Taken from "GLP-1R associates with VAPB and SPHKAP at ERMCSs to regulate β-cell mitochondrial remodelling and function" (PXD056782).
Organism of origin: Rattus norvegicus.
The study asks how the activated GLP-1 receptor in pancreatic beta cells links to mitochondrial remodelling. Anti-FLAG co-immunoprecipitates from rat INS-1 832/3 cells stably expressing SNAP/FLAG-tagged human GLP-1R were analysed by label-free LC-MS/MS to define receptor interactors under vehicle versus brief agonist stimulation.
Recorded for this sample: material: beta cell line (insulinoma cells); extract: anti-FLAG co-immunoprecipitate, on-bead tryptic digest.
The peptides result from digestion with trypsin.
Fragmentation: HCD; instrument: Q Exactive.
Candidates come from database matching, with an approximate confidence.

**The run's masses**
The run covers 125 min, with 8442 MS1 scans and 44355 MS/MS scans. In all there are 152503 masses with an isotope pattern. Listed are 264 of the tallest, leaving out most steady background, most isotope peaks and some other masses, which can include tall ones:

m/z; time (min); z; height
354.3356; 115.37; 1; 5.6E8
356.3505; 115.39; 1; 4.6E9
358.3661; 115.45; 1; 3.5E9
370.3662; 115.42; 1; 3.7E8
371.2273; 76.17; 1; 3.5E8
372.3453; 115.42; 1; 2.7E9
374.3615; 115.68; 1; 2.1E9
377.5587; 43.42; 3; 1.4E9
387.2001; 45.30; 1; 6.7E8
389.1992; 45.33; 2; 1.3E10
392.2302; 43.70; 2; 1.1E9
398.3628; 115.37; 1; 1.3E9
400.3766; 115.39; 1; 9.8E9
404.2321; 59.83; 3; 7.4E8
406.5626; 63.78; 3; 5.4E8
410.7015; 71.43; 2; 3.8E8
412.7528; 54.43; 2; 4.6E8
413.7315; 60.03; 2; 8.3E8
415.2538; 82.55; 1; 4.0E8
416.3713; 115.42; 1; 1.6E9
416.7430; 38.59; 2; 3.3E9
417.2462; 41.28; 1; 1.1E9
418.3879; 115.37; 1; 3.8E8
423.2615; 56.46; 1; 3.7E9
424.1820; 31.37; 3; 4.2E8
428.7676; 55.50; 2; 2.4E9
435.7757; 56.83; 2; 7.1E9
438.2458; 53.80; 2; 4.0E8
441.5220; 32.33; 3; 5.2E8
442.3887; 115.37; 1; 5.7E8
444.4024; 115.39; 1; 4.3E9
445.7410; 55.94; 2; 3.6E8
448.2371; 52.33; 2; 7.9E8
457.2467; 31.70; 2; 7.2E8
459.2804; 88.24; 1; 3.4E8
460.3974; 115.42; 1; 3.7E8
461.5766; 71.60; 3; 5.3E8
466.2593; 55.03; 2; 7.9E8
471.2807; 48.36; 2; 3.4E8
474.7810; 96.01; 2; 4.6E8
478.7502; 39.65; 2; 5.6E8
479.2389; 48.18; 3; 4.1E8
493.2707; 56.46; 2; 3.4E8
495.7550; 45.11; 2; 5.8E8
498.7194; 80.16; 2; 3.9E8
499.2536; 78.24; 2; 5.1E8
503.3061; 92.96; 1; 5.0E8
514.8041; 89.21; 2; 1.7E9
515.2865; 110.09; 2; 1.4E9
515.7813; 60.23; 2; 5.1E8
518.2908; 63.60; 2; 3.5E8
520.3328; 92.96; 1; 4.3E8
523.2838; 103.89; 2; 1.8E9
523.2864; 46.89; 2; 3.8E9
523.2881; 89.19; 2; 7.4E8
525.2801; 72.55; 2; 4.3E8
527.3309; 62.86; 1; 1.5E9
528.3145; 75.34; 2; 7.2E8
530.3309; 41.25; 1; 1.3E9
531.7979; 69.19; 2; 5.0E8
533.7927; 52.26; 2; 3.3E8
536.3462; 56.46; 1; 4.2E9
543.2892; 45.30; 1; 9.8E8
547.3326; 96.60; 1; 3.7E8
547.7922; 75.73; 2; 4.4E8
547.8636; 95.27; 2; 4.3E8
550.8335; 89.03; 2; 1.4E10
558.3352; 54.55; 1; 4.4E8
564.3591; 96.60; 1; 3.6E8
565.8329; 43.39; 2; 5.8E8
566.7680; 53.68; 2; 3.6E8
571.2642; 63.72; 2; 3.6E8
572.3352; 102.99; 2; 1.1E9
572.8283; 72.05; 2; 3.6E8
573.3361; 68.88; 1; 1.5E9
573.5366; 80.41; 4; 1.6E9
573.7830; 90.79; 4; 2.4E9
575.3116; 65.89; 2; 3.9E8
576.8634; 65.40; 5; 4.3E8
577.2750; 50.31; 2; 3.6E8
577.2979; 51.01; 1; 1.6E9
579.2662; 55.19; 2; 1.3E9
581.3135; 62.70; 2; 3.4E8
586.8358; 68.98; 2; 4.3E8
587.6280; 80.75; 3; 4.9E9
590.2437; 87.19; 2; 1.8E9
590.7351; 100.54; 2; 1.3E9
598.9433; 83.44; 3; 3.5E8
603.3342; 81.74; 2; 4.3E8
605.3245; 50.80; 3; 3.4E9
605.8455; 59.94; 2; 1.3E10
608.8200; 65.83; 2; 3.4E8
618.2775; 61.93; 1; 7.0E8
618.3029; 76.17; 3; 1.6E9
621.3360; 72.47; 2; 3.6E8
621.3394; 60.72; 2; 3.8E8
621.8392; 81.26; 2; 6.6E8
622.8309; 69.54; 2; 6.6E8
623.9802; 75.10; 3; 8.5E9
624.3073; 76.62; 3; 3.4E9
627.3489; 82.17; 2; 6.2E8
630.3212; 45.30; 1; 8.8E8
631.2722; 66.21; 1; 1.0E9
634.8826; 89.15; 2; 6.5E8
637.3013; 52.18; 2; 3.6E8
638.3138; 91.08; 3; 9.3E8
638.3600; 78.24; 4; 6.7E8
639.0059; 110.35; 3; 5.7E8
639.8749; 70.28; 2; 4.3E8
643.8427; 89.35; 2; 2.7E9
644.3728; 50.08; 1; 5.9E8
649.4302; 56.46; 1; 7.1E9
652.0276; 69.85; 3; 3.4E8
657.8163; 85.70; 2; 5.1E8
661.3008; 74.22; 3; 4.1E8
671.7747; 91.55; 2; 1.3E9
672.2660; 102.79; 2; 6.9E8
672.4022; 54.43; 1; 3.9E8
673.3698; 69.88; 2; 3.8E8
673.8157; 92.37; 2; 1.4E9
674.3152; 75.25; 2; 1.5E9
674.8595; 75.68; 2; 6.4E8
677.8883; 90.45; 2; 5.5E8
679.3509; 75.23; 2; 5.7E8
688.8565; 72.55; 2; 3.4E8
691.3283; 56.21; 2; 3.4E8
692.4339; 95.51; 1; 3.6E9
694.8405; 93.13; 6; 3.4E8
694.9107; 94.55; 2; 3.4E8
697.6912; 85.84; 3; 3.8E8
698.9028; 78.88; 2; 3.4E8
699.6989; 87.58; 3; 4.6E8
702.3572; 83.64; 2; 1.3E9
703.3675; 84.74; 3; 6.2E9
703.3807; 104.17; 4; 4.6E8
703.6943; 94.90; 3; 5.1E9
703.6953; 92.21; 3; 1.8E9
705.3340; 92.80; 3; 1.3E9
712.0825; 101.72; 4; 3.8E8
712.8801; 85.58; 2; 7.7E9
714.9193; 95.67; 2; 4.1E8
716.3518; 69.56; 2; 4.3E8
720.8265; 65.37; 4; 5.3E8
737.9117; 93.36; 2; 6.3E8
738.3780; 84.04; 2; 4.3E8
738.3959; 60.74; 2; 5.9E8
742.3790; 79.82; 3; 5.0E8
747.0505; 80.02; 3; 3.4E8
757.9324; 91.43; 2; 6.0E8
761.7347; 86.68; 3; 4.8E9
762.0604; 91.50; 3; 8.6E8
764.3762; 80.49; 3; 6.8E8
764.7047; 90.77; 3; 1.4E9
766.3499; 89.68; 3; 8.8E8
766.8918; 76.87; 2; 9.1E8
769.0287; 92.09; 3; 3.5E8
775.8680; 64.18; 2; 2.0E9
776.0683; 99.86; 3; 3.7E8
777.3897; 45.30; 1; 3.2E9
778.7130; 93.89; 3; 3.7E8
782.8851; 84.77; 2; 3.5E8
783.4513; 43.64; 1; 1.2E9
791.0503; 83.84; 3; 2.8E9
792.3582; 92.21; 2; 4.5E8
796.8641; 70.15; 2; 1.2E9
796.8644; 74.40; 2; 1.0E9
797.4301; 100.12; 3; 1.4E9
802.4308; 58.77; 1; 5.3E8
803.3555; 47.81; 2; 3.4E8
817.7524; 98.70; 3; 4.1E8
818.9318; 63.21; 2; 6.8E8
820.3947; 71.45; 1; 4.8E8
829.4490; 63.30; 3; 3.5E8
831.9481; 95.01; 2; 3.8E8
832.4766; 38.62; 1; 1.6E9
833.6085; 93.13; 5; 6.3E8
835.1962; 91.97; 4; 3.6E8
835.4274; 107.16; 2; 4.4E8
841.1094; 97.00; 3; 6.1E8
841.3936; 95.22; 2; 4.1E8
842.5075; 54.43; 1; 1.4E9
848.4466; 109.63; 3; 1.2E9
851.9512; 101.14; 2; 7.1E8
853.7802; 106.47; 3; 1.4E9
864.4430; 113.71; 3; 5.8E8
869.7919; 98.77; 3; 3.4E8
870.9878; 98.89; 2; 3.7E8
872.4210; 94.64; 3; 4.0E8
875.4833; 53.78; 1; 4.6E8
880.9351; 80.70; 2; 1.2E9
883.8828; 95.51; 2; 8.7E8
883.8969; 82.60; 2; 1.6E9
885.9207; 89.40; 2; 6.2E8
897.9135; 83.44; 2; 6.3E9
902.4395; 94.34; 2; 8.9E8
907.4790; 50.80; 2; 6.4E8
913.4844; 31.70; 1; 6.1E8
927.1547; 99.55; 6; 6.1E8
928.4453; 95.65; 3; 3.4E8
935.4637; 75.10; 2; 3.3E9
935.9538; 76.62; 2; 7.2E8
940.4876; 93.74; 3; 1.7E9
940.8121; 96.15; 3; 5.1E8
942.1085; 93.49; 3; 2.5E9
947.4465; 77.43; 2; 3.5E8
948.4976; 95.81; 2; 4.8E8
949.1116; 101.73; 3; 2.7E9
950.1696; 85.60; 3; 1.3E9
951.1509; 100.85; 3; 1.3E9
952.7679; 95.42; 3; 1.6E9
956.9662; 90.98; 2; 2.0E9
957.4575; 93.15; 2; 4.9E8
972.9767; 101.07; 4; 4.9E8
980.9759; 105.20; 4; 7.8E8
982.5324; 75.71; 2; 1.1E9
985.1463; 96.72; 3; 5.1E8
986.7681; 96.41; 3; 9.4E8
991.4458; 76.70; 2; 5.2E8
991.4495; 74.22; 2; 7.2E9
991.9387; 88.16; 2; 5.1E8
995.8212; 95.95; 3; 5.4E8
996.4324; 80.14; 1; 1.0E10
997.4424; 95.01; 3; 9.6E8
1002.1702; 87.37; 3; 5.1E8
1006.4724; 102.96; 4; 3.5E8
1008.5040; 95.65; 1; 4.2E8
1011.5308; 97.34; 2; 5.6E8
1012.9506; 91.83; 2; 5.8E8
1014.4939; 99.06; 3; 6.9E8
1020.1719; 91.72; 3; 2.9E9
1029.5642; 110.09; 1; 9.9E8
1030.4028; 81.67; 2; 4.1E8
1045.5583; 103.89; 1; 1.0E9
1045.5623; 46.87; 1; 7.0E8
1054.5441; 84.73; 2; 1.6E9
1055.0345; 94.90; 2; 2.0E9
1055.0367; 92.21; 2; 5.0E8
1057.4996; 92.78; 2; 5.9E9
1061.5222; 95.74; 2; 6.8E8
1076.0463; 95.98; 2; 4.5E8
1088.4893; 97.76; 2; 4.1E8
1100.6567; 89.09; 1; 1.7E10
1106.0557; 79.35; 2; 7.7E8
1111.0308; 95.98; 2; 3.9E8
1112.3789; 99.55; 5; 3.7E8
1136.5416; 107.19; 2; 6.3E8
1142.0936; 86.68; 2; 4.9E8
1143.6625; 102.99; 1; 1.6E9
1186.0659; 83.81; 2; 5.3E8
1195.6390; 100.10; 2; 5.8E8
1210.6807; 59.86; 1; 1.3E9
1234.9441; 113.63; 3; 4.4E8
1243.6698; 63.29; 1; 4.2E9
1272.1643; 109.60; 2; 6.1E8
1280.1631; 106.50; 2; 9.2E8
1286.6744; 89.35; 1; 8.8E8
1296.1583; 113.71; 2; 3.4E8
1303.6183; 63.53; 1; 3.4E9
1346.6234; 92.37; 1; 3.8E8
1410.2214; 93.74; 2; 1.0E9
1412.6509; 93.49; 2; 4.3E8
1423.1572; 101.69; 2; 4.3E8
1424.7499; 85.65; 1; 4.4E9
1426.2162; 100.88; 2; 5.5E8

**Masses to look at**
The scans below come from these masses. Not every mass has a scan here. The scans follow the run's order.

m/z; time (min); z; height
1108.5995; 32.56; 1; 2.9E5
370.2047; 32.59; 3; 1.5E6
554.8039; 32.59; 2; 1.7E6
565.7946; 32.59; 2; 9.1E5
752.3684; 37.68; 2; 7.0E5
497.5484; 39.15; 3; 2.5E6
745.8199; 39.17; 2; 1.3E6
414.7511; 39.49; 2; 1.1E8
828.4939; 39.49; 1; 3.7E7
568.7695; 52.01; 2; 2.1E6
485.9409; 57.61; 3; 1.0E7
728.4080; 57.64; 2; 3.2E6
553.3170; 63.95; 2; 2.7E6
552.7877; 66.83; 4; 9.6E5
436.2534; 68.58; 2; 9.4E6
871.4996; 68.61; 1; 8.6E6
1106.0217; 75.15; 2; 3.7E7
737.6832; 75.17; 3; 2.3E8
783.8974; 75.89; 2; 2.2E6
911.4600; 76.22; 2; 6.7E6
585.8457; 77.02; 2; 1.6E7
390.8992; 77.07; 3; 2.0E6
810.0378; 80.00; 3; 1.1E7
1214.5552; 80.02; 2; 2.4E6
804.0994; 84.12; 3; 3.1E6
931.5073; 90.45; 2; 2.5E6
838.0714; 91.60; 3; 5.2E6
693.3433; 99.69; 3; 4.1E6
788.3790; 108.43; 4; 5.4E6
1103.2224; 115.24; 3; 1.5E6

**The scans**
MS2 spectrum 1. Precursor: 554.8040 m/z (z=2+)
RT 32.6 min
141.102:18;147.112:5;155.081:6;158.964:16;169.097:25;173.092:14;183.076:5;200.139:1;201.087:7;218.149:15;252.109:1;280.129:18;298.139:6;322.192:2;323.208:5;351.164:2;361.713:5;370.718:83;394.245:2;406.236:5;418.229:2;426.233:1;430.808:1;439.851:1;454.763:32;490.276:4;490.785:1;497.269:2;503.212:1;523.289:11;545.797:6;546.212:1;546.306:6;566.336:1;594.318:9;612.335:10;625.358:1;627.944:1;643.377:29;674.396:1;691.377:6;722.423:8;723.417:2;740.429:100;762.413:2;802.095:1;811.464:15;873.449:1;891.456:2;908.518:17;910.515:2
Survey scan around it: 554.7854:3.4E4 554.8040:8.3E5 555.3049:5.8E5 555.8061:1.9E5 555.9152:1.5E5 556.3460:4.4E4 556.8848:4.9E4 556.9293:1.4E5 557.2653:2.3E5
Rank 1: EAPAPPKAEAK, confident, 99%
Fragment assignments: 141.10 internal AP-CO, 147.11 y1, 169.10 internal AP, 173.09 a2, 183.08 b2-H2O, 200.14 y2-H2O, 201.09 b2, 218.15 y2, 280.13 b3-H2O, 298.14 b3, 322.19 y6 2+, 323.21 internal PPK, 351.16 b4-H2O, 361.71 y7-H2O 2+, 370.72 y7 2+, 394.25 internal APPK, 406.24 y8 2+, 418.23 y4, 426.23 internal PKAE, 454.76 y9 2+, 490.28 y10 2+, 497.27 internal PKAEA, 523.29 internal PPKAE, 545.80 precursor-H2O 2+, 643.38 y6, 691.38 b7, 722.42 y7-H2O, 740.43 y7, 762.41 b8, 811.46 y8, 873.45 b9-H2O, 891.46 b9, 908.52 y9

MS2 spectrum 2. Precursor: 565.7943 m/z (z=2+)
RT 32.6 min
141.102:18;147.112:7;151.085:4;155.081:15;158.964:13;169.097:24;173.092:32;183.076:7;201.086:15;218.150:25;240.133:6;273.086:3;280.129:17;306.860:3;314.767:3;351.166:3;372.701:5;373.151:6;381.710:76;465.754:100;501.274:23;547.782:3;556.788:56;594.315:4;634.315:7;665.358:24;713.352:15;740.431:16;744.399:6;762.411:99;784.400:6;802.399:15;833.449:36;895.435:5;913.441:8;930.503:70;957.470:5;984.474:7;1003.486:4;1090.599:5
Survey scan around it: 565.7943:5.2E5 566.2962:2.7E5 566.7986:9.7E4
Rank 1: unknown

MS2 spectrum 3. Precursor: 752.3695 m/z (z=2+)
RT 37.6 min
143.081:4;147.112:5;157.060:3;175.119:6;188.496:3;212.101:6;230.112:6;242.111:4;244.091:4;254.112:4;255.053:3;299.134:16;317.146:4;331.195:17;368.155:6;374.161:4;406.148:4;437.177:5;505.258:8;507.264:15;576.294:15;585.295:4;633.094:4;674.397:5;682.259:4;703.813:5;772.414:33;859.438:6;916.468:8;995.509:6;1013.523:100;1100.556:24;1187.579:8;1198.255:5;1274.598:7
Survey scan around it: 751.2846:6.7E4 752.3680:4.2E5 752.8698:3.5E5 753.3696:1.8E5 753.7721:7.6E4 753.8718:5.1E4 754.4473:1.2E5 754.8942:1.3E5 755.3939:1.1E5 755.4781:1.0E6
Rank 1: AASSSSPGSPVASSPSK, confident, 99%
Fragment assignments: 143.08 b2, 147.11 y1, 212.10 b3-H2O, 230.11 b3, 242.11 internal SPG, 299.13 b4-H2O, 317.15 b4, 331.20 y3, 505.26 y5, 507.26 y11 2+, 576.29 y6, 585.30 y13-H2O 2+, 772.41 y8, 859.44 y9, 916.47 y10, 995.51 y11-H2O, 1013.52 y11, 1100.56 y12, 1187.58 y13, 1274.60 y14

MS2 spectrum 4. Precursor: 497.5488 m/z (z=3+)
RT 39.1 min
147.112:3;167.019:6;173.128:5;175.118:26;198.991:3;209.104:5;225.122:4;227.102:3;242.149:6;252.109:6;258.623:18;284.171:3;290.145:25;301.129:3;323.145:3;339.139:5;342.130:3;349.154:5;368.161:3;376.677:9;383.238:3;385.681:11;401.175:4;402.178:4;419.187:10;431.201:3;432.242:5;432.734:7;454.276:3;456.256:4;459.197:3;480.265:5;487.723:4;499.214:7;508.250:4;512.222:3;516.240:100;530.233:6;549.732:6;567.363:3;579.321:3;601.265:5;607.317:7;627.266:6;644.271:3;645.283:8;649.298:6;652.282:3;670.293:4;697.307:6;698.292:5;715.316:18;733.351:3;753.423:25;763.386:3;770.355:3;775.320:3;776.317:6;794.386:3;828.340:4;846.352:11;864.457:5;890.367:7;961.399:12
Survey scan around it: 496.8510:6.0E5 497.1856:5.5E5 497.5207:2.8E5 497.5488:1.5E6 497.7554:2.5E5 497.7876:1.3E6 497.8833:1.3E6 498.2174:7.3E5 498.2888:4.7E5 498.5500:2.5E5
Rank 1: AGTYHANMEPEDR, confident, 99%
Fragment assignments: 175.12 y1, 209.10 internal HA, 227.10 internal EP, 258.62 y4 2+, 290.15 y2, 301.13 internal YH, 323.15 y5 2+, 342.13 internal PED, 349.15 b7-H2O 2+, 401.18 y3-H2O, 402.18 internal TYH, 419.19 y3, 459.20 internal GTYH, 499.21 y4-NH3, 512.22 b5-H2O, 516.24 y4, 530.23 b5, 549.73 y9 2+, 601.27 b6, 627.27 y5-H2O, 645.28 y5, 697.31 b7-H2O, 698.29 b7-NH3, 715.32 b7, 776.32 y6, 828.34 b8-H2O, 846.35 b8, 890.37 y7, 961.40 y8
Further peaks fit a co-eluting peptide: LQGEIAHVK, charge 2, m/z 497.79; its peaks: 147.11 y1, 242.15 b2, 383.24 y3, 454.28 y4, 567.36 y5, 753.42 y7

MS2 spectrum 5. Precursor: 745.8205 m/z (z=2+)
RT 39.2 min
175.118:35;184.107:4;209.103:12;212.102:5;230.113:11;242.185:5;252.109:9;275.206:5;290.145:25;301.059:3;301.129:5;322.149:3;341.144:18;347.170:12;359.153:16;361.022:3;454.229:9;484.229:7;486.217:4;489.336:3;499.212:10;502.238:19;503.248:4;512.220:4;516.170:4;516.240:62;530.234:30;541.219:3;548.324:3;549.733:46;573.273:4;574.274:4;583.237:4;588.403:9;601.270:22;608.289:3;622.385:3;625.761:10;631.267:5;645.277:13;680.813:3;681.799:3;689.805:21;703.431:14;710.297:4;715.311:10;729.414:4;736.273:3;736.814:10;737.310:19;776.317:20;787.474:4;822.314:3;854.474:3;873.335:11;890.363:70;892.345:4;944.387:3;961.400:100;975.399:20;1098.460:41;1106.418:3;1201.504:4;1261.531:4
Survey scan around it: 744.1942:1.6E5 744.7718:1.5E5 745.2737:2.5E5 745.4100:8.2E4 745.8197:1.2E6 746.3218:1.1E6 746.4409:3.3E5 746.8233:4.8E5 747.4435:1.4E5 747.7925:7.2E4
The same neutral mass as scan 4, at another charge and at about the same time. Shared peaks include that scan's y1, y2, y4, y5, y6, y7, y8 and y9 2+.
Rank 1: AGTYHANMEPEDR, confident, 99%
Fragment assignments: 175.12 y1, 209.10 internal HA, 212.10 b3-H2O, 230.11 b3, 290.15 y2, 301.13 internal YH, 499.21 y4-NH3, 502.24 a5, 512.22 b5-H2O, 516.24 y4, 530.23 b5, 541.22 y9-NH3 2+, 549.73 y9 2+, 573.27 a6, 601.27 b6, 631.27 y10 2+, 645.28 y5, 710.30 y12 2+, 715.31 b7, 736.81 precursor-H2O 2+, 737.31 precursor-NH3 2+, 776.32 y6, 873.34 y7-NH3, 890.36 y7, 961.40 y8, 975.40 b9, 1098.46 y9, 1201.50 b11, 1261.53 y10

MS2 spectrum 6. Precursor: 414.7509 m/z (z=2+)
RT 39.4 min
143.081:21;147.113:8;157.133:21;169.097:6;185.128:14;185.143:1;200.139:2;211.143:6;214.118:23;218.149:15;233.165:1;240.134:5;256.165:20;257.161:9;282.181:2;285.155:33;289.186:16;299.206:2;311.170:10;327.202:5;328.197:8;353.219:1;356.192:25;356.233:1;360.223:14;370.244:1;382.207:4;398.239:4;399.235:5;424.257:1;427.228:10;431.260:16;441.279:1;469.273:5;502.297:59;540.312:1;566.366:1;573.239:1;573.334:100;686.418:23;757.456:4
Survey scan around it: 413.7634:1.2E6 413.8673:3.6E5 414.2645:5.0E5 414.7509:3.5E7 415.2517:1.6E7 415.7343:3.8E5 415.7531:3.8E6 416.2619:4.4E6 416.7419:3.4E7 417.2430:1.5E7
Rank 1: AAIAAAAAAK, confident, 99%
Fragment assignments: 143.08 b2, 147.11 y1, 157.13 internal AI-CO, 185.13 internal AI, 200.14 y2-H2O, 214.12 internal AAA, 218.15 y2, 256.17 b3, 285.16 internal AAAA, 289.19 y3, 299.21 a4, 327.20 b4, 360.22 y4, 370.24 a5, 398.24 b5, 431.26 y5, 441.28 a6, 469.27 b6, 502.30 y6, 540.31 b7, 573.33 y7, 686.42 y8, 757.46 y9

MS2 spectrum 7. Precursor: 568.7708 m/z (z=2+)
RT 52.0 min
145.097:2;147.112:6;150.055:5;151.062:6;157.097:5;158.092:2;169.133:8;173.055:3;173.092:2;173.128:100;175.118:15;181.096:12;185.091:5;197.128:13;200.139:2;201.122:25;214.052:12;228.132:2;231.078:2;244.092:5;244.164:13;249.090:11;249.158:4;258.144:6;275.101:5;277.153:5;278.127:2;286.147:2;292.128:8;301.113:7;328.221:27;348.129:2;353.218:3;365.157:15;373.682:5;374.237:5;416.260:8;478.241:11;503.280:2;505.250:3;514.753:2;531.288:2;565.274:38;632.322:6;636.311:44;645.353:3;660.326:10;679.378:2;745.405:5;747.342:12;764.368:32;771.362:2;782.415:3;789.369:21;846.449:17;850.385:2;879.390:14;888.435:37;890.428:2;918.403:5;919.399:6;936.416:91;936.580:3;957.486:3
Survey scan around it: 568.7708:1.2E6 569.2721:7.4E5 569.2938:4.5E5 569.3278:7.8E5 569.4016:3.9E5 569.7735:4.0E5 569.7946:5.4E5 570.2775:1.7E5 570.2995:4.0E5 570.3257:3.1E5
Rank 1: SLGDQASISCR, confident, 99%
Fragment assignments: 158.09 y1-NH3, 173.06 internal GD, 173.13 a2, 175.12 y1, 201.12 b2, 244.09 internal DQ, 258.14 b3, 278.13 y2, 301.11 internal GDQ, 348.13 y3-NH3, 365.16 y3, 373.68 y7-H2O 2+, 478.24 y4, 565.27 y5, 636.31 y6, 747.34 y7-NH3, 764.37 y7, 879.39 y8, 918.40 y9-H2O, 936.42 y9

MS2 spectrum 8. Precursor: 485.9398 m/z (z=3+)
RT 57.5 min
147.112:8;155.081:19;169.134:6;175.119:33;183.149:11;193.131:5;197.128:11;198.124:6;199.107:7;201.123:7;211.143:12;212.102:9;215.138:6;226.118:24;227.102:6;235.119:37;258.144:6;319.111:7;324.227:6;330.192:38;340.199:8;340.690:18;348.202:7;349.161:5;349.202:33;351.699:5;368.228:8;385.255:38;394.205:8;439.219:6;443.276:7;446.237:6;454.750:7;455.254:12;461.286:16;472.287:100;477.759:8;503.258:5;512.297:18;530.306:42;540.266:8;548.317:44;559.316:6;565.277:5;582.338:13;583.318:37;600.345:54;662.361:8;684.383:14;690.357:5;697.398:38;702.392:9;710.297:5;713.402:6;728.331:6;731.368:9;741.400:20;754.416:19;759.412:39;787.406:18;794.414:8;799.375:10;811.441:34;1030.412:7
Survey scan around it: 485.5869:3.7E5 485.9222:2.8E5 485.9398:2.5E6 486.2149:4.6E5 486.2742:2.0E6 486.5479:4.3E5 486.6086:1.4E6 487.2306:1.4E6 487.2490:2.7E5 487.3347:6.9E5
Rank 1: HPLLSPGGPQSPLR, confident, 99%
Fragment assignments: 155.08 internal PG, 175.12 y1, 183.15 internal PL-CO, 193.13 y3 2+, 198.12 internal PQ-CO, 201.12 internal LS, 211.14 internal PL, 212.10 internal PGG, 226.12 internal PQ, 235.12 b2, 324.23 internal PLL, 330.19 b3-H2O, 340.20 y6-H2O 2+, 340.69 y6-NH3 2+, 348.20 b3, 349.20 y6 2+, 351.70 b7 2+, 368.23 y3-NH3, 385.26 y3, 443.28 b4-H2O, 446.24 y9-NH3 2+, 454.75 y9 2+, 461.29 b4, 472.29 y4, 530.31 b5-H2O, 548.32 b5, 582.34 y5-H2O, 583.32 y5-NH3, 600.35 y5, 684.38 b7-H2O, 697.40 y6, 702.39 b7, 741.40 b8-H2O, 754.42 y7, 759.41 b8, 794.41 y8-NH3, 811.44 y8

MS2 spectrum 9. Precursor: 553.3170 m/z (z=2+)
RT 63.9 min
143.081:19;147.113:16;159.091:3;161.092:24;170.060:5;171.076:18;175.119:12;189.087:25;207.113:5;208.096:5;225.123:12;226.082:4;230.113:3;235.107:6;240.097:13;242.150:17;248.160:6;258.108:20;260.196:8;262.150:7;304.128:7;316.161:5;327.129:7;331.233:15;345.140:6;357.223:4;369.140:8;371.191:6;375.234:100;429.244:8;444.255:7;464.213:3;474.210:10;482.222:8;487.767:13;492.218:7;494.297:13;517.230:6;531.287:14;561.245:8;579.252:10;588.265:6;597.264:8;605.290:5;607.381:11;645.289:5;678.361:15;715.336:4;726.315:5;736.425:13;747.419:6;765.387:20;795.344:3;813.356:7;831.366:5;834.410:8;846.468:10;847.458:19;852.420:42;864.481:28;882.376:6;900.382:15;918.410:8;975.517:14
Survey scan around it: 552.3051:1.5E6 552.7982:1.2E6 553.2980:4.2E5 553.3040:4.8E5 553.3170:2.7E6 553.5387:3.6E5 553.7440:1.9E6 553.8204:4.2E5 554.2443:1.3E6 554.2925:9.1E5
Rank 1: LQQELYALK, confident, 99%
Fragment assignments: 147.11 y1, 225.12 b2-NH3, 242.15 b2, 260.20 y2, 331.23 y3, 371.19 internal QEL, 482.22 b4-NH3, 487.77 y8-H2O 2+, 494.30 y4, 607.38 y5, 736.43 y6, 846.47 y7-H2O, 847.46 y7-NH3, 864.48 y7, 975.52 y8-NH3

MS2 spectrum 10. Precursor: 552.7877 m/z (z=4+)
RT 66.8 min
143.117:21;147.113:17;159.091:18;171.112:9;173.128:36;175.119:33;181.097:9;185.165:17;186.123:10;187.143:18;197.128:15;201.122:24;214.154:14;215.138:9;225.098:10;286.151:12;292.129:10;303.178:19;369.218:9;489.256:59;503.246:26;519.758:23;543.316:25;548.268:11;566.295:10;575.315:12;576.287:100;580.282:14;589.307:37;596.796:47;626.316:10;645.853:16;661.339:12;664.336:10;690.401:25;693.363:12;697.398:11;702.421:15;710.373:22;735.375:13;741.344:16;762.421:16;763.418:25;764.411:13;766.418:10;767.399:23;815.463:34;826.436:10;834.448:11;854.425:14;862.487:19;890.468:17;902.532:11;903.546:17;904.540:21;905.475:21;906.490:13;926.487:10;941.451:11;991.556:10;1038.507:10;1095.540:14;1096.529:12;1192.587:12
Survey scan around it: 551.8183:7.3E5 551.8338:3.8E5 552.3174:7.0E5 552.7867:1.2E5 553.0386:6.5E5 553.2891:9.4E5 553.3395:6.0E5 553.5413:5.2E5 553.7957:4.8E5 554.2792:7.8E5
Rank 1: VLSHFLSHQQLENVSWQR, confident, 99%
Fragment assignments: 159.09 imm(W), 175.12 y1, 185.17 a2, 286.15 y2-NH3, 303.18 y2, 489.26 y3, 576.29 y4, 589.31 b10 2+, 645.85 b11 2+, 697.40 b6, 710.37 b12 2+, 766.42 b7-H2O, 767.40 b13 2+

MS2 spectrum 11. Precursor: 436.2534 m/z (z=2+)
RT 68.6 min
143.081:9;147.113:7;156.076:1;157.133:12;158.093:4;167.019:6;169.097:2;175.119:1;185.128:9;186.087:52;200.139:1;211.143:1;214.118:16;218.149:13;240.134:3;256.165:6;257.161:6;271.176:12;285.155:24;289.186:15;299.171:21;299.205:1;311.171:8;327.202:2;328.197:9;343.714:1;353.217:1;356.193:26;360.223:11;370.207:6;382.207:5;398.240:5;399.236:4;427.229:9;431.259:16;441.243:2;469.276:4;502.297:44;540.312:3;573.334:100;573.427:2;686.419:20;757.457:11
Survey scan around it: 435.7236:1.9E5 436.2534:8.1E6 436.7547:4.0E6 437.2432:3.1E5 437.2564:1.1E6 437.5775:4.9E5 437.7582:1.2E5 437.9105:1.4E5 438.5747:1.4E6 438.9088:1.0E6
Compared with scan 6, the neutral mass is about 43.00 Da heavier. The peaks in common include scan 6's y2, y3, y4, y5, y6, y7, y8 and y9. Shifted by that mass: scan 6's b2 to 186.09, b3 to 299.17, b4 to 370.21, b5 to 441.24.
Rank 1: (carb)-AAIAAAAAAK, probable, 90%
Fragment assignments: 143.08 internal AA, 147.11 y1, 157.13 internal AI-CO, 158.09 a2, 185.13 internal AI, 186.09 b2, 200.14 y2-H2O, 214.12 internal AAA, 218.15 y2, 256.17 internal AIA, 271.18 a3, 285.16 internal AAAA, 289.19 y3, 299.17 b3, 327.20 internal AIAA, 343.71 y8 2+, 360.22 y4, 370.21 b4, 431.26 y5, 441.24 b5, 502.30 y6, 573.33 y7, 686.42 y8, 757.46 y9

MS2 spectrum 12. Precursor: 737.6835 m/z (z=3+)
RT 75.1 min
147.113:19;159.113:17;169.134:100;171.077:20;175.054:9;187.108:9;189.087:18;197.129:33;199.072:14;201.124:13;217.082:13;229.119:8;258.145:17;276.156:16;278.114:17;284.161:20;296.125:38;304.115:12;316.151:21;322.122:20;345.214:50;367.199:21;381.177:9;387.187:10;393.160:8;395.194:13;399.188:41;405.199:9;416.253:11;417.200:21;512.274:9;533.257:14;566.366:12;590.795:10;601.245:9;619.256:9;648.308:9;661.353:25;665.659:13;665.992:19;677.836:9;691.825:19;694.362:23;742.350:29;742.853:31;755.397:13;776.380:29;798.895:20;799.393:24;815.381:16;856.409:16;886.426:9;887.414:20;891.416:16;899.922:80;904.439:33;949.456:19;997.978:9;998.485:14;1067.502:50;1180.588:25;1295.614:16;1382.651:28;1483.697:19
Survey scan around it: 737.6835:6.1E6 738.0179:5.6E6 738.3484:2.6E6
Rank 1: ESPVSDLTSDLYQDKQEEK, confident, 99%
Fragment assignments: 147.11 y1, 159.11 internal VS-CO, 169.13 internal PV-CO, 187.11 internal VS, 189.09 a2, 197.13 internal PV, 199.07 b2-H2O, 201.12 internal DL-CO, 217.08 b2, 229.12 internal DL, 258.15 y2-H2O, 276.16 y2, 284.16 internal SPV, 296.13 b3-H2O, 304.12 internal TSD, 316.15 internal SDL, 387.19 y3-H2O, 395.19 b4-H2O, 399.19 internal PVSD, 405.20 y3, 417.20 internal SDLT, 512.27 internal PVSDL, 533.26 y4, 590.80 y9 2+, 648.31 y10 2+, 661.35 y5, 665.66 y17 3+, 665.99 y17 3+ isotope, 691.83 y11 2+, 742.35 y12 2+, 742.85 y12 2+ isotope, 776.38 y6, 798.90 y13 2+, 799.39 y13 2+ isotope, 856.41 y14 2+, 886.43 y7-H2O, 887.41 y7-NH3, 891.42 y15-NH3 2+, 899.92 y15 2+, 904.44 y7, 949.46 y16 2+, 997.98 y17 2+, 998.49 y17 2+ isotope, 1067.50 y8, 1180.59 y9, 1295.61 y10, 1382.65 y11, 1483.70 y12

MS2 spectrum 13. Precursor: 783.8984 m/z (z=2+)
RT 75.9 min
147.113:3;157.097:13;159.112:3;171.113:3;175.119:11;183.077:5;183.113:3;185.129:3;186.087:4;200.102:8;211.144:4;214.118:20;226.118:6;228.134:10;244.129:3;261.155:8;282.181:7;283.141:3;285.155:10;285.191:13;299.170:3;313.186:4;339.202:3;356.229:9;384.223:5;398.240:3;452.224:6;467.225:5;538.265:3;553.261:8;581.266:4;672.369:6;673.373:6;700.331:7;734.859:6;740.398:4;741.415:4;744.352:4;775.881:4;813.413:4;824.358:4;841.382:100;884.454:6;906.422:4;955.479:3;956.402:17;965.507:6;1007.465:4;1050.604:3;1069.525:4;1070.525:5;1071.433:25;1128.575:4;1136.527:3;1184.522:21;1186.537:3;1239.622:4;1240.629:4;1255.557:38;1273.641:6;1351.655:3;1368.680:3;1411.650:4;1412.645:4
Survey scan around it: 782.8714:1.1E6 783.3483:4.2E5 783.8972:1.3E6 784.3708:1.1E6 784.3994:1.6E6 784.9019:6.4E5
Rank 1: AQQGLNAALFYENK, probable, 90%
Fragment assignments: 147.11 y1, 183.08 b2-NH3, 200.10 b2, 244.13 y2-NH3, 261.16 y2, 553.26 y4, 700.33 y5, 813.41 y6, 884.45 y7, 955.48 y8, 1069.53 y9, 1070.53 y9 isotope, 1239.62 y11, 1240.63 y11 isotope

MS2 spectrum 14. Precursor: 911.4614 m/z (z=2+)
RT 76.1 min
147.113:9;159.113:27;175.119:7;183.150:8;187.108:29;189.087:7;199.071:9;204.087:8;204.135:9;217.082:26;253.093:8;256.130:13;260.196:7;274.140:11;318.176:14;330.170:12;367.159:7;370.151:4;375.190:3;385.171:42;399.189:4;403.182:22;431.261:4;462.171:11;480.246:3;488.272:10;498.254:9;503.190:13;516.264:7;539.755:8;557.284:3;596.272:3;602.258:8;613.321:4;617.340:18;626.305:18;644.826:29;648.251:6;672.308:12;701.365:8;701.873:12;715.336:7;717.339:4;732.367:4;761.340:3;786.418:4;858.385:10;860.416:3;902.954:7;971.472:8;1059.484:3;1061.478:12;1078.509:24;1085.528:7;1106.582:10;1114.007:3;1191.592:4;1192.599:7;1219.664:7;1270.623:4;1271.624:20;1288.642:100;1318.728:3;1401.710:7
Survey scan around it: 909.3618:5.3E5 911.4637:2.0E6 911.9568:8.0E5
Rank 1: YSHDVLSEQNFQILK selected as M+1, likely, 80%
Fragment assignments: 147.11 y1, 260.20 y2, 370.15 b3-H2O, 503.19 b4, 602.26 b5, 715.34 b6, 1059.48 b9, 1106.58 y9, 1219.66 y10, 1318.73 y11

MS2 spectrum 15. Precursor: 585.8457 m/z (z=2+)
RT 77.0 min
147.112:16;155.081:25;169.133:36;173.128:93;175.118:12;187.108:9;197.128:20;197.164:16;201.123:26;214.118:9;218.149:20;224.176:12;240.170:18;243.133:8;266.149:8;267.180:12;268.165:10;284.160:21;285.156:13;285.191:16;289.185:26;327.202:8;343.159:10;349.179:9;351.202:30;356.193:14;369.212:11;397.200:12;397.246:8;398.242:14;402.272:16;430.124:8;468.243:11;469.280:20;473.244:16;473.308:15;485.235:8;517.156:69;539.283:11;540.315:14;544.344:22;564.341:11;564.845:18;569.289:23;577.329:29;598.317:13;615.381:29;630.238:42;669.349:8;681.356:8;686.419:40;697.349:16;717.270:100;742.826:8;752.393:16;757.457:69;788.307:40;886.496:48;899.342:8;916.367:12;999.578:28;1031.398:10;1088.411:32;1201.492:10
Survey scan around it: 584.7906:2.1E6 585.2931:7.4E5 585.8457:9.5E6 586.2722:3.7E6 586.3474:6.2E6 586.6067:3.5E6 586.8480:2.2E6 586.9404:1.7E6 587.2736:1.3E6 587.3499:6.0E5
Rank 1: (carb)-KLEAAAAALAAK, probable, 90%
Fragment assignments: 147.11 y1, 201.12 y2-NH3, 214.12 internal AAA, 218.15 y2, 267.18 b2-H2O, 268.17 b2-NH3, 285.16 internal AAAA, 285.19 b2, 289.19 y3, 327.20 internal AAAL, 343.16 internal EAAA, 402.27 y4, 468.24 b4-NH3, 473.31 y5, 539.28 b5-NH3, 544.34 y6, 577.33 precursor-NH3 2+, 615.38 y7, 681.36 b7-NH3, 686.42 y8, 752.39 b8-NH3, 757.46 y9, 886.50 y10, 999.58 y11

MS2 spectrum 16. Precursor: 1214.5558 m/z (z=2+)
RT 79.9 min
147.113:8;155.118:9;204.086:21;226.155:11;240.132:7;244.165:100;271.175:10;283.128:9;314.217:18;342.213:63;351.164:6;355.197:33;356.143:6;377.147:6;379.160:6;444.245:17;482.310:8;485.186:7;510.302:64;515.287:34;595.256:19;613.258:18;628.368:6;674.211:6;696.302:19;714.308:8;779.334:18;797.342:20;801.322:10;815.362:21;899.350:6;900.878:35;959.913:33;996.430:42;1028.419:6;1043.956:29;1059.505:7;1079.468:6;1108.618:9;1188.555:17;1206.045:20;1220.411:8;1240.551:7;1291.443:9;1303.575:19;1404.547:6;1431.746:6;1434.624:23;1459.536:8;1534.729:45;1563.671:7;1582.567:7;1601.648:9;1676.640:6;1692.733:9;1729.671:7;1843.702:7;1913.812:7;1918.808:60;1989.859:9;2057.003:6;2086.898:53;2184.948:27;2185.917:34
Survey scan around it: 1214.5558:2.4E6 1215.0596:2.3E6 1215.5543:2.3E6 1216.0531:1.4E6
Rank 1: KAAAPAPEEEMDECEQALAAEPK, confident, 99%
Fragment assignments: 147.11 y1, 226.16 y2-H2O, 240.13 internal AAP, 244.17 y2, 271.18 b3, 314.22 a4, 342.21 b4, 355.20 y3-H2O, 356.14 internal PEE, 444.25 y4, 482.31 a6, 485.19 internal PEEE, 510.30 b6, 515.29 y5, 628.37 y6, 801.32 b15 2+, 900.88 b17 2+, 959.91 y17 2+, 1043.96 y19 2+, 1059.51 y10, 1079.47 y20 2+, 1188.56 y11, 1206.05 precursor-NH3 2+, 1240.55 b12, 1303.58 y12, 1434.62 y13, 1563.67 y14, 1601.65 b15, 1692.73 y15, 1913.81 b18, 1918.81 y17, 1989.86 y18, 2086.90 y19, 2184.95 b21

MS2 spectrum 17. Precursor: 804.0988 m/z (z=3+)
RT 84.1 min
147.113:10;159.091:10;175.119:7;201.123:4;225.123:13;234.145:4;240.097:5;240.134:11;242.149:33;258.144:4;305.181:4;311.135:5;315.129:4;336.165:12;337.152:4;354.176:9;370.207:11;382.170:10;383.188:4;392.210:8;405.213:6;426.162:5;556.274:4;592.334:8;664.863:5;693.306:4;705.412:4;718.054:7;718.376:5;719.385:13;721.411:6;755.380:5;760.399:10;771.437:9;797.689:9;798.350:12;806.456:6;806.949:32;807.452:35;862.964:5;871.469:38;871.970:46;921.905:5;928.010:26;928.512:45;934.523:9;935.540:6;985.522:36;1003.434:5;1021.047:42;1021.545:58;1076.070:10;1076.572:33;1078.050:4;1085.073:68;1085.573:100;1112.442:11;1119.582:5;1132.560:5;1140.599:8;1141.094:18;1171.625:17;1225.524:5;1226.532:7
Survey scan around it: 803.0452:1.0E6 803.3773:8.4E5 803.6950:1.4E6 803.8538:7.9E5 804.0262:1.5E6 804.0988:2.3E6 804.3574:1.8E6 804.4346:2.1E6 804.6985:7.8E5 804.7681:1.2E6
Rank 1: LQQADIEATLRPNLQPLGNYR, confident, 99%
Fragment assignments: 175.12 y1, 225.12 b2-NH3, 242.15 b2, 315.13 internal QAD, 370.21 b3, 556.27 b5, 719.39 y6, 771.44 y13 2+, 806.95 y14 2+, 807.45 y14 2+ isotope, 862.96 y15-NH3 2+, 871.47 y15 2+, 871.97 y15 2+ isotope, 928.01 y16 2+, 928.51 y16 2+ isotope, 985.52 y17 2+, 1021.05 y18 2+, 1021.55 y18 2+ isotope, 1076.07 y19-H2O 2+, 1076.57 y19-NH3 2+, 1085.07 y19 2+, 1085.57 y19 2+ isotope, 1140.60 y20-NH3 2+, 1141.09 y20-NH3 2+ isotope, 1171.63 y10

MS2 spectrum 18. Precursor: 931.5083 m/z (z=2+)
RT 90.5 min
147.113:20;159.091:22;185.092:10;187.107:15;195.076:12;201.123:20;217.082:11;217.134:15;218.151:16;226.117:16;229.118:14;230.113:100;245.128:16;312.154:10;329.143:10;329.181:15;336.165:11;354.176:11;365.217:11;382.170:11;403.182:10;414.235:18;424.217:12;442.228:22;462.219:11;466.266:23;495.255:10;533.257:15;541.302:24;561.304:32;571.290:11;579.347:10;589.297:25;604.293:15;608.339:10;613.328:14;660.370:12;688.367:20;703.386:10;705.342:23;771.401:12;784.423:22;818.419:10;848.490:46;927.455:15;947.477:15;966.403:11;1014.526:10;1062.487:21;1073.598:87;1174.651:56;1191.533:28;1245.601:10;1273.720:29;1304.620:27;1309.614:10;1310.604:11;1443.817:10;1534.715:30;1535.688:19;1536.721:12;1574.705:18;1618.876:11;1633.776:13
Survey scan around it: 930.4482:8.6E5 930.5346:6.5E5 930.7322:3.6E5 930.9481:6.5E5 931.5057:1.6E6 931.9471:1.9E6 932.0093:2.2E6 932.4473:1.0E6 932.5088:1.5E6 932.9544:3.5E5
Rank 1: FPSSGLVTPQPTALTFAK, confident, 99%
Fragment assignments: 147.11 y1, 201.12 y2-NH3, 217.13 a2, 218.15 y2, 245.13 b2, 329.14 internal PSSG, 365.22 y3, 424.22 internal TPQP, 442.23 internal PSSGL, 466.27 y4, 495.26 internal PQPTA, 541.30 internal PSSGLV, 561.30 a6, 571.29 b6-H2O, 579.35 y5, 589.30 b6, 608.34 internal PQPTAL, 660.37 a7, 688.37 b7, 771.40 b8-H2O, 848.49 y8, 1014.53 b10, 1073.60 y10, 1174.65 y11, 1273.72 y12, 1443.82 y14
Further peaks fit a co-eluting peptide: TQVTELEDELTAAEDAK, charge 2, m/z 931.94; its peaks: 230.11 b2, 329.18 b3, 462.22 y4, 533.26 y5, 604.29 y6, 705.34 y7, 1191.53 y11, 1304.62 y12, 1534.72 y14, 1633.78 y15

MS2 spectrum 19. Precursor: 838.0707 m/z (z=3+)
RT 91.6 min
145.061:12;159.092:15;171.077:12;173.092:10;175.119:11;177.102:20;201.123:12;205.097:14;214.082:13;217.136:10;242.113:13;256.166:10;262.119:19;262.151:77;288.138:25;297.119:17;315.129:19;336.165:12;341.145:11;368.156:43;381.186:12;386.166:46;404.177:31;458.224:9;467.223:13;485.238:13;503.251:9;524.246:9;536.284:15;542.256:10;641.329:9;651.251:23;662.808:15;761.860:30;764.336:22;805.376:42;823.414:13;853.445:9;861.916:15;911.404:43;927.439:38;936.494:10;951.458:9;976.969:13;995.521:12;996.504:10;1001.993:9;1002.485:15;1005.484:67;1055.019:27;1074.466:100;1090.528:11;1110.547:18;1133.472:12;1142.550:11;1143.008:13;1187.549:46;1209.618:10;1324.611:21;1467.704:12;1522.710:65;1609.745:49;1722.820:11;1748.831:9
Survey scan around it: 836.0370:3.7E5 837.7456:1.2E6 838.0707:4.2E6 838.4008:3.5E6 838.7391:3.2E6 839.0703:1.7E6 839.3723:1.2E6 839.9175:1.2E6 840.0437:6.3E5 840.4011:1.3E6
Rank 1: SGSTAVGVMISPTHIYFINCGDSR, confident, 99%
Fragment assignments: 145.06 b2, 173.09 internal TA, 175.12 y1, 201.12 internal IS, 214.08 b3-H2O, 256.17 internal VGV, 262.15 y2, 288.14 internal GVM, 315.13 b4-H2O, 336.17 internal PTH, 386.17 b5-H2O, 404.18 b5, 485.24 b6-H2O, 503.25 b6, 542.26 b7-H2O, 641.33 b8-H2O, 651.25 y6, 662.81 y11 2+, 761.86 y13 2+, 764.34 y7, 805.38 y14 2+, 861.92 y15 2+, 911.40 y8, 927.44 y16 2+, 976.97 y17 2+, 1005.48 y18 2+, 1055.02 y19 2+, 1074.47 y9, 1090.53 y20 2+, 1187.55 y10, 1324.61 y11, 1522.71 y13, 1609.75 y14, 1722.82 y15

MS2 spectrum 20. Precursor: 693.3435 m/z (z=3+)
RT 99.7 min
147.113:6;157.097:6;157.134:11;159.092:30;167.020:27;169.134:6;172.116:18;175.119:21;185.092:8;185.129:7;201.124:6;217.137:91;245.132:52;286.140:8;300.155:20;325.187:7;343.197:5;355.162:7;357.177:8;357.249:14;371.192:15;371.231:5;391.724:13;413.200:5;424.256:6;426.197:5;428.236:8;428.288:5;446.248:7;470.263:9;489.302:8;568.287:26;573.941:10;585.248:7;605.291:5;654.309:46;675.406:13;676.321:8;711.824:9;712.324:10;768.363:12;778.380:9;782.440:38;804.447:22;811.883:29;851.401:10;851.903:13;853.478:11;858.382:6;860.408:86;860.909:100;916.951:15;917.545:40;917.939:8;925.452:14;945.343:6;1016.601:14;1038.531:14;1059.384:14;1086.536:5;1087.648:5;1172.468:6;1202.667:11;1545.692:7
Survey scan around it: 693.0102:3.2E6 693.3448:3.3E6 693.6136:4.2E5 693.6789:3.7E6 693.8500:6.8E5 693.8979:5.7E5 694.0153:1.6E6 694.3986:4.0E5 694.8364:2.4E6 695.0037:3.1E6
Rank 1: MIIPSLDGDLFQWDRDR selected as M+1, confident, 99%
Fragment assignments: 157.10 internal PS-CO, 159.09 imm(W), 175.12 y1, 185.09 internal PS, 201.12 internal SL, 217.14 a2, 245.13 b2, 286.14 internal LDG, 413.20 internal PSLD, 428.24 y3-H2O, 446.25 y3, 568.29 y8 2+, 573.94 y14 3+, 585.25 internal PSLDGD, 654.31 y10 2+, 711.82 y11 2+, 712.32 y11 2+ isotope, 768.36 y12 2+, 811.88 y13 2+, 851.40 y14-H2O 2+, 851.90 y14-NH3 2+, 858.38 y6-NH3, 860.41 y14 2+, 860.91 y14 2+ isotope, 916.95 y15 2+

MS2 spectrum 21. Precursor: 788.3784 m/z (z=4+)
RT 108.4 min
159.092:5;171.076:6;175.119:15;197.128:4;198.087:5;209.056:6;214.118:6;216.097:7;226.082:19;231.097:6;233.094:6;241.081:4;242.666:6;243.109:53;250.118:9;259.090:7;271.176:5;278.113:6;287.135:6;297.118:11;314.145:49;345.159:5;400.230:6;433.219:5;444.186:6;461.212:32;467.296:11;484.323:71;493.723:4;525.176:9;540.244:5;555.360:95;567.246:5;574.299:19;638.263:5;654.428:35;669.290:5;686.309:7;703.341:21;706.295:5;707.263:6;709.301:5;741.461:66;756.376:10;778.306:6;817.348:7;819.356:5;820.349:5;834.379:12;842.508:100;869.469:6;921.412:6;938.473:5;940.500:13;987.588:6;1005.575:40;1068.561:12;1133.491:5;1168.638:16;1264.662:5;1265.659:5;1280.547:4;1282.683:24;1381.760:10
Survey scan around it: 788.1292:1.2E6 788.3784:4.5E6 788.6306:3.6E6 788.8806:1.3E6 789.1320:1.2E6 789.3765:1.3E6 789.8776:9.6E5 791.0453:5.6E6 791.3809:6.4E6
Rank 1: NQAFIEMSTEEAANTMVNYYTSVAPVLR selected as M+1, confident, 98%
Fragment assignments: 175.12 y1, 197.13 internal PV, 198.09 internal NT-H2O, 214.12 internal VN, 216.10 internal NT, 226.08 b2-NH3, 231.10 internal TE, 233.09 internal TM, 241.08 internal EE-H2O, 242.67 y4 2+, 243.11 b2, 250.12 internal NY-CO, 259.09 internal EE, 271.18 y2-NH3, 278.11 internal NY, 287.14 internal ANT, 297.12 b3-NH3, 314.15 b3, 345.16 internal MVN, 433.22 a4, 444.19 b4-NH3, 461.21 b4, 467.30 y4-NH3, 484.32 y4, 540.24 internal VNYY, 555.36 y5, 574.30 b5, 654.43 y6, 686.31 b6-NH3, 703.34 b6, 741.46 y7, 817.35 b7-NH3, 834.38 b7, 842.51 y8, 921.41 b8, 1005.58 y9, 1133.49 b10-H2O, 1168.64 y10, 1264.66 y11-H2O, 1265.66 y11-NH3, 1280.55 b11, 1282.68 y11

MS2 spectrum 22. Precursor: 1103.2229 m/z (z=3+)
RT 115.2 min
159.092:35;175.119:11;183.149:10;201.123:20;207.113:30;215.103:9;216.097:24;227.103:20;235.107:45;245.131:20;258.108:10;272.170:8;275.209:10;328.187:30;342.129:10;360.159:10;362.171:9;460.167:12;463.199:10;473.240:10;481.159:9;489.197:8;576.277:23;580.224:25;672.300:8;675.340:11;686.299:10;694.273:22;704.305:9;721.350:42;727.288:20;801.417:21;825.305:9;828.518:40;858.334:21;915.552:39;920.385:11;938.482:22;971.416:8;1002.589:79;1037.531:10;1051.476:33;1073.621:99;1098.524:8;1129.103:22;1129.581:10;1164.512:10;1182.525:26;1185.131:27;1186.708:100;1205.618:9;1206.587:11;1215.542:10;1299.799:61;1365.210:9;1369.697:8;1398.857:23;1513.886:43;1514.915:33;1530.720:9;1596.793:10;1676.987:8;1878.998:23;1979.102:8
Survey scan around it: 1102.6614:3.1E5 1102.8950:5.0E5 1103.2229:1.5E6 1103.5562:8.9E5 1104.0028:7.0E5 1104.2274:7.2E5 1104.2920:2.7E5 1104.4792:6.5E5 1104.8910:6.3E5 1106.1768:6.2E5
Rank 1: YASQEDMIIMFVDSYDVILASSPTELLKK selected as M+1, confident, 99%
Fragment assignments: 207.11 a2, 215.10 internal VD, 216.10 internal SQ, 235.11 b2, 245.13 internal MI, 258.11 internal QE, 275.21 y2, 328.19 internal DVI, 360.16 internal DMI, 362.17 internal FVD, 460.17 internal SQED, 473.24 internal DMII, 481.16 internal DSYD, 694.27 b6, 825.31 b7, 828.52 y7, 915.55 y8, 920.39 b8-H2O, 1002.59 y9, 1051.48 b9, 1073.62 y10, 1164.51 b10-H2O, 1182.53 b10, 1185.13 y21 2+, 1186.71 y11, 1299.80 y12, 1398.86 y13, 1513.89 y14, 1879.00 y17

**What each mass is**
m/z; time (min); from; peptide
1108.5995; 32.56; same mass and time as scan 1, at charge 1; EAPAPPKAEAK
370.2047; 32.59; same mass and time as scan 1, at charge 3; EAPAPPKAEAK
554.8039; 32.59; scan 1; EAPAPPKAEAK
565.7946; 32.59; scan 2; unknown
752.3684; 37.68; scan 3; AASSSSPGSPVASSPSK
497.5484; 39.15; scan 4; AGTYHANMEPEDR
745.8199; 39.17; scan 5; AGTYHANMEPEDR
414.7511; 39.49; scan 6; AAIAAAAAAK
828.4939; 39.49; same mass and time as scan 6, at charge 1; AAIAAAAAAK
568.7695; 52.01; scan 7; SLGDQASISCR
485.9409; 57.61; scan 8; HPLLSPGGPQSPLR
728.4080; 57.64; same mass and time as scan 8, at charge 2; HPLLSPGGPQSPLR
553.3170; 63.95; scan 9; LQQELYALK
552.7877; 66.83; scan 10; VLSHFLSHQQLENVSWQR
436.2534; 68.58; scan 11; (carb)-AAIAAAAAAK
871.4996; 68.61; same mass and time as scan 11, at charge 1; (carb)-AAIAAAAAAK
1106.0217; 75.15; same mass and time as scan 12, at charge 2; ESPVSDLTSDLYQDKQEEK
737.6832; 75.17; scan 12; ESPVSDLTSDLYQDKQEEK
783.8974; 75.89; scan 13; AQQGLNAALFYENK
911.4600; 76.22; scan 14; YSHDVLSEQNFQILK selected as M+1 (uncertain)
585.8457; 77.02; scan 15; (carb)-KLEAAAAALAAK
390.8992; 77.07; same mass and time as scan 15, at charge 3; (carb)-KLEAAAAALAAK
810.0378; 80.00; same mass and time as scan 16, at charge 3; KAAAPAPEEEMDECEQALAAEPK
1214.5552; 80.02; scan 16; KAAAPAPEEEMDECEQALAAEPK
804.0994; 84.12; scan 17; LQQADIEATLRPNLQPLGNYR
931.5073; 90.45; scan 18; FPSSGLVTPQPTALTFAK
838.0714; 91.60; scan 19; SGSTAVGVMISPTHIYFINCGDSR
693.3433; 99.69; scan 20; MIIPSLDGDLFQWDRDR selected as M+1
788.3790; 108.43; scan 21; NQAFIEMSTEEAANTMVNYYTSVAPVLR selected as M+1
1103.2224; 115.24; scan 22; YASQEDMIIMFVDSYDVILASSPTELLKK selected as M+1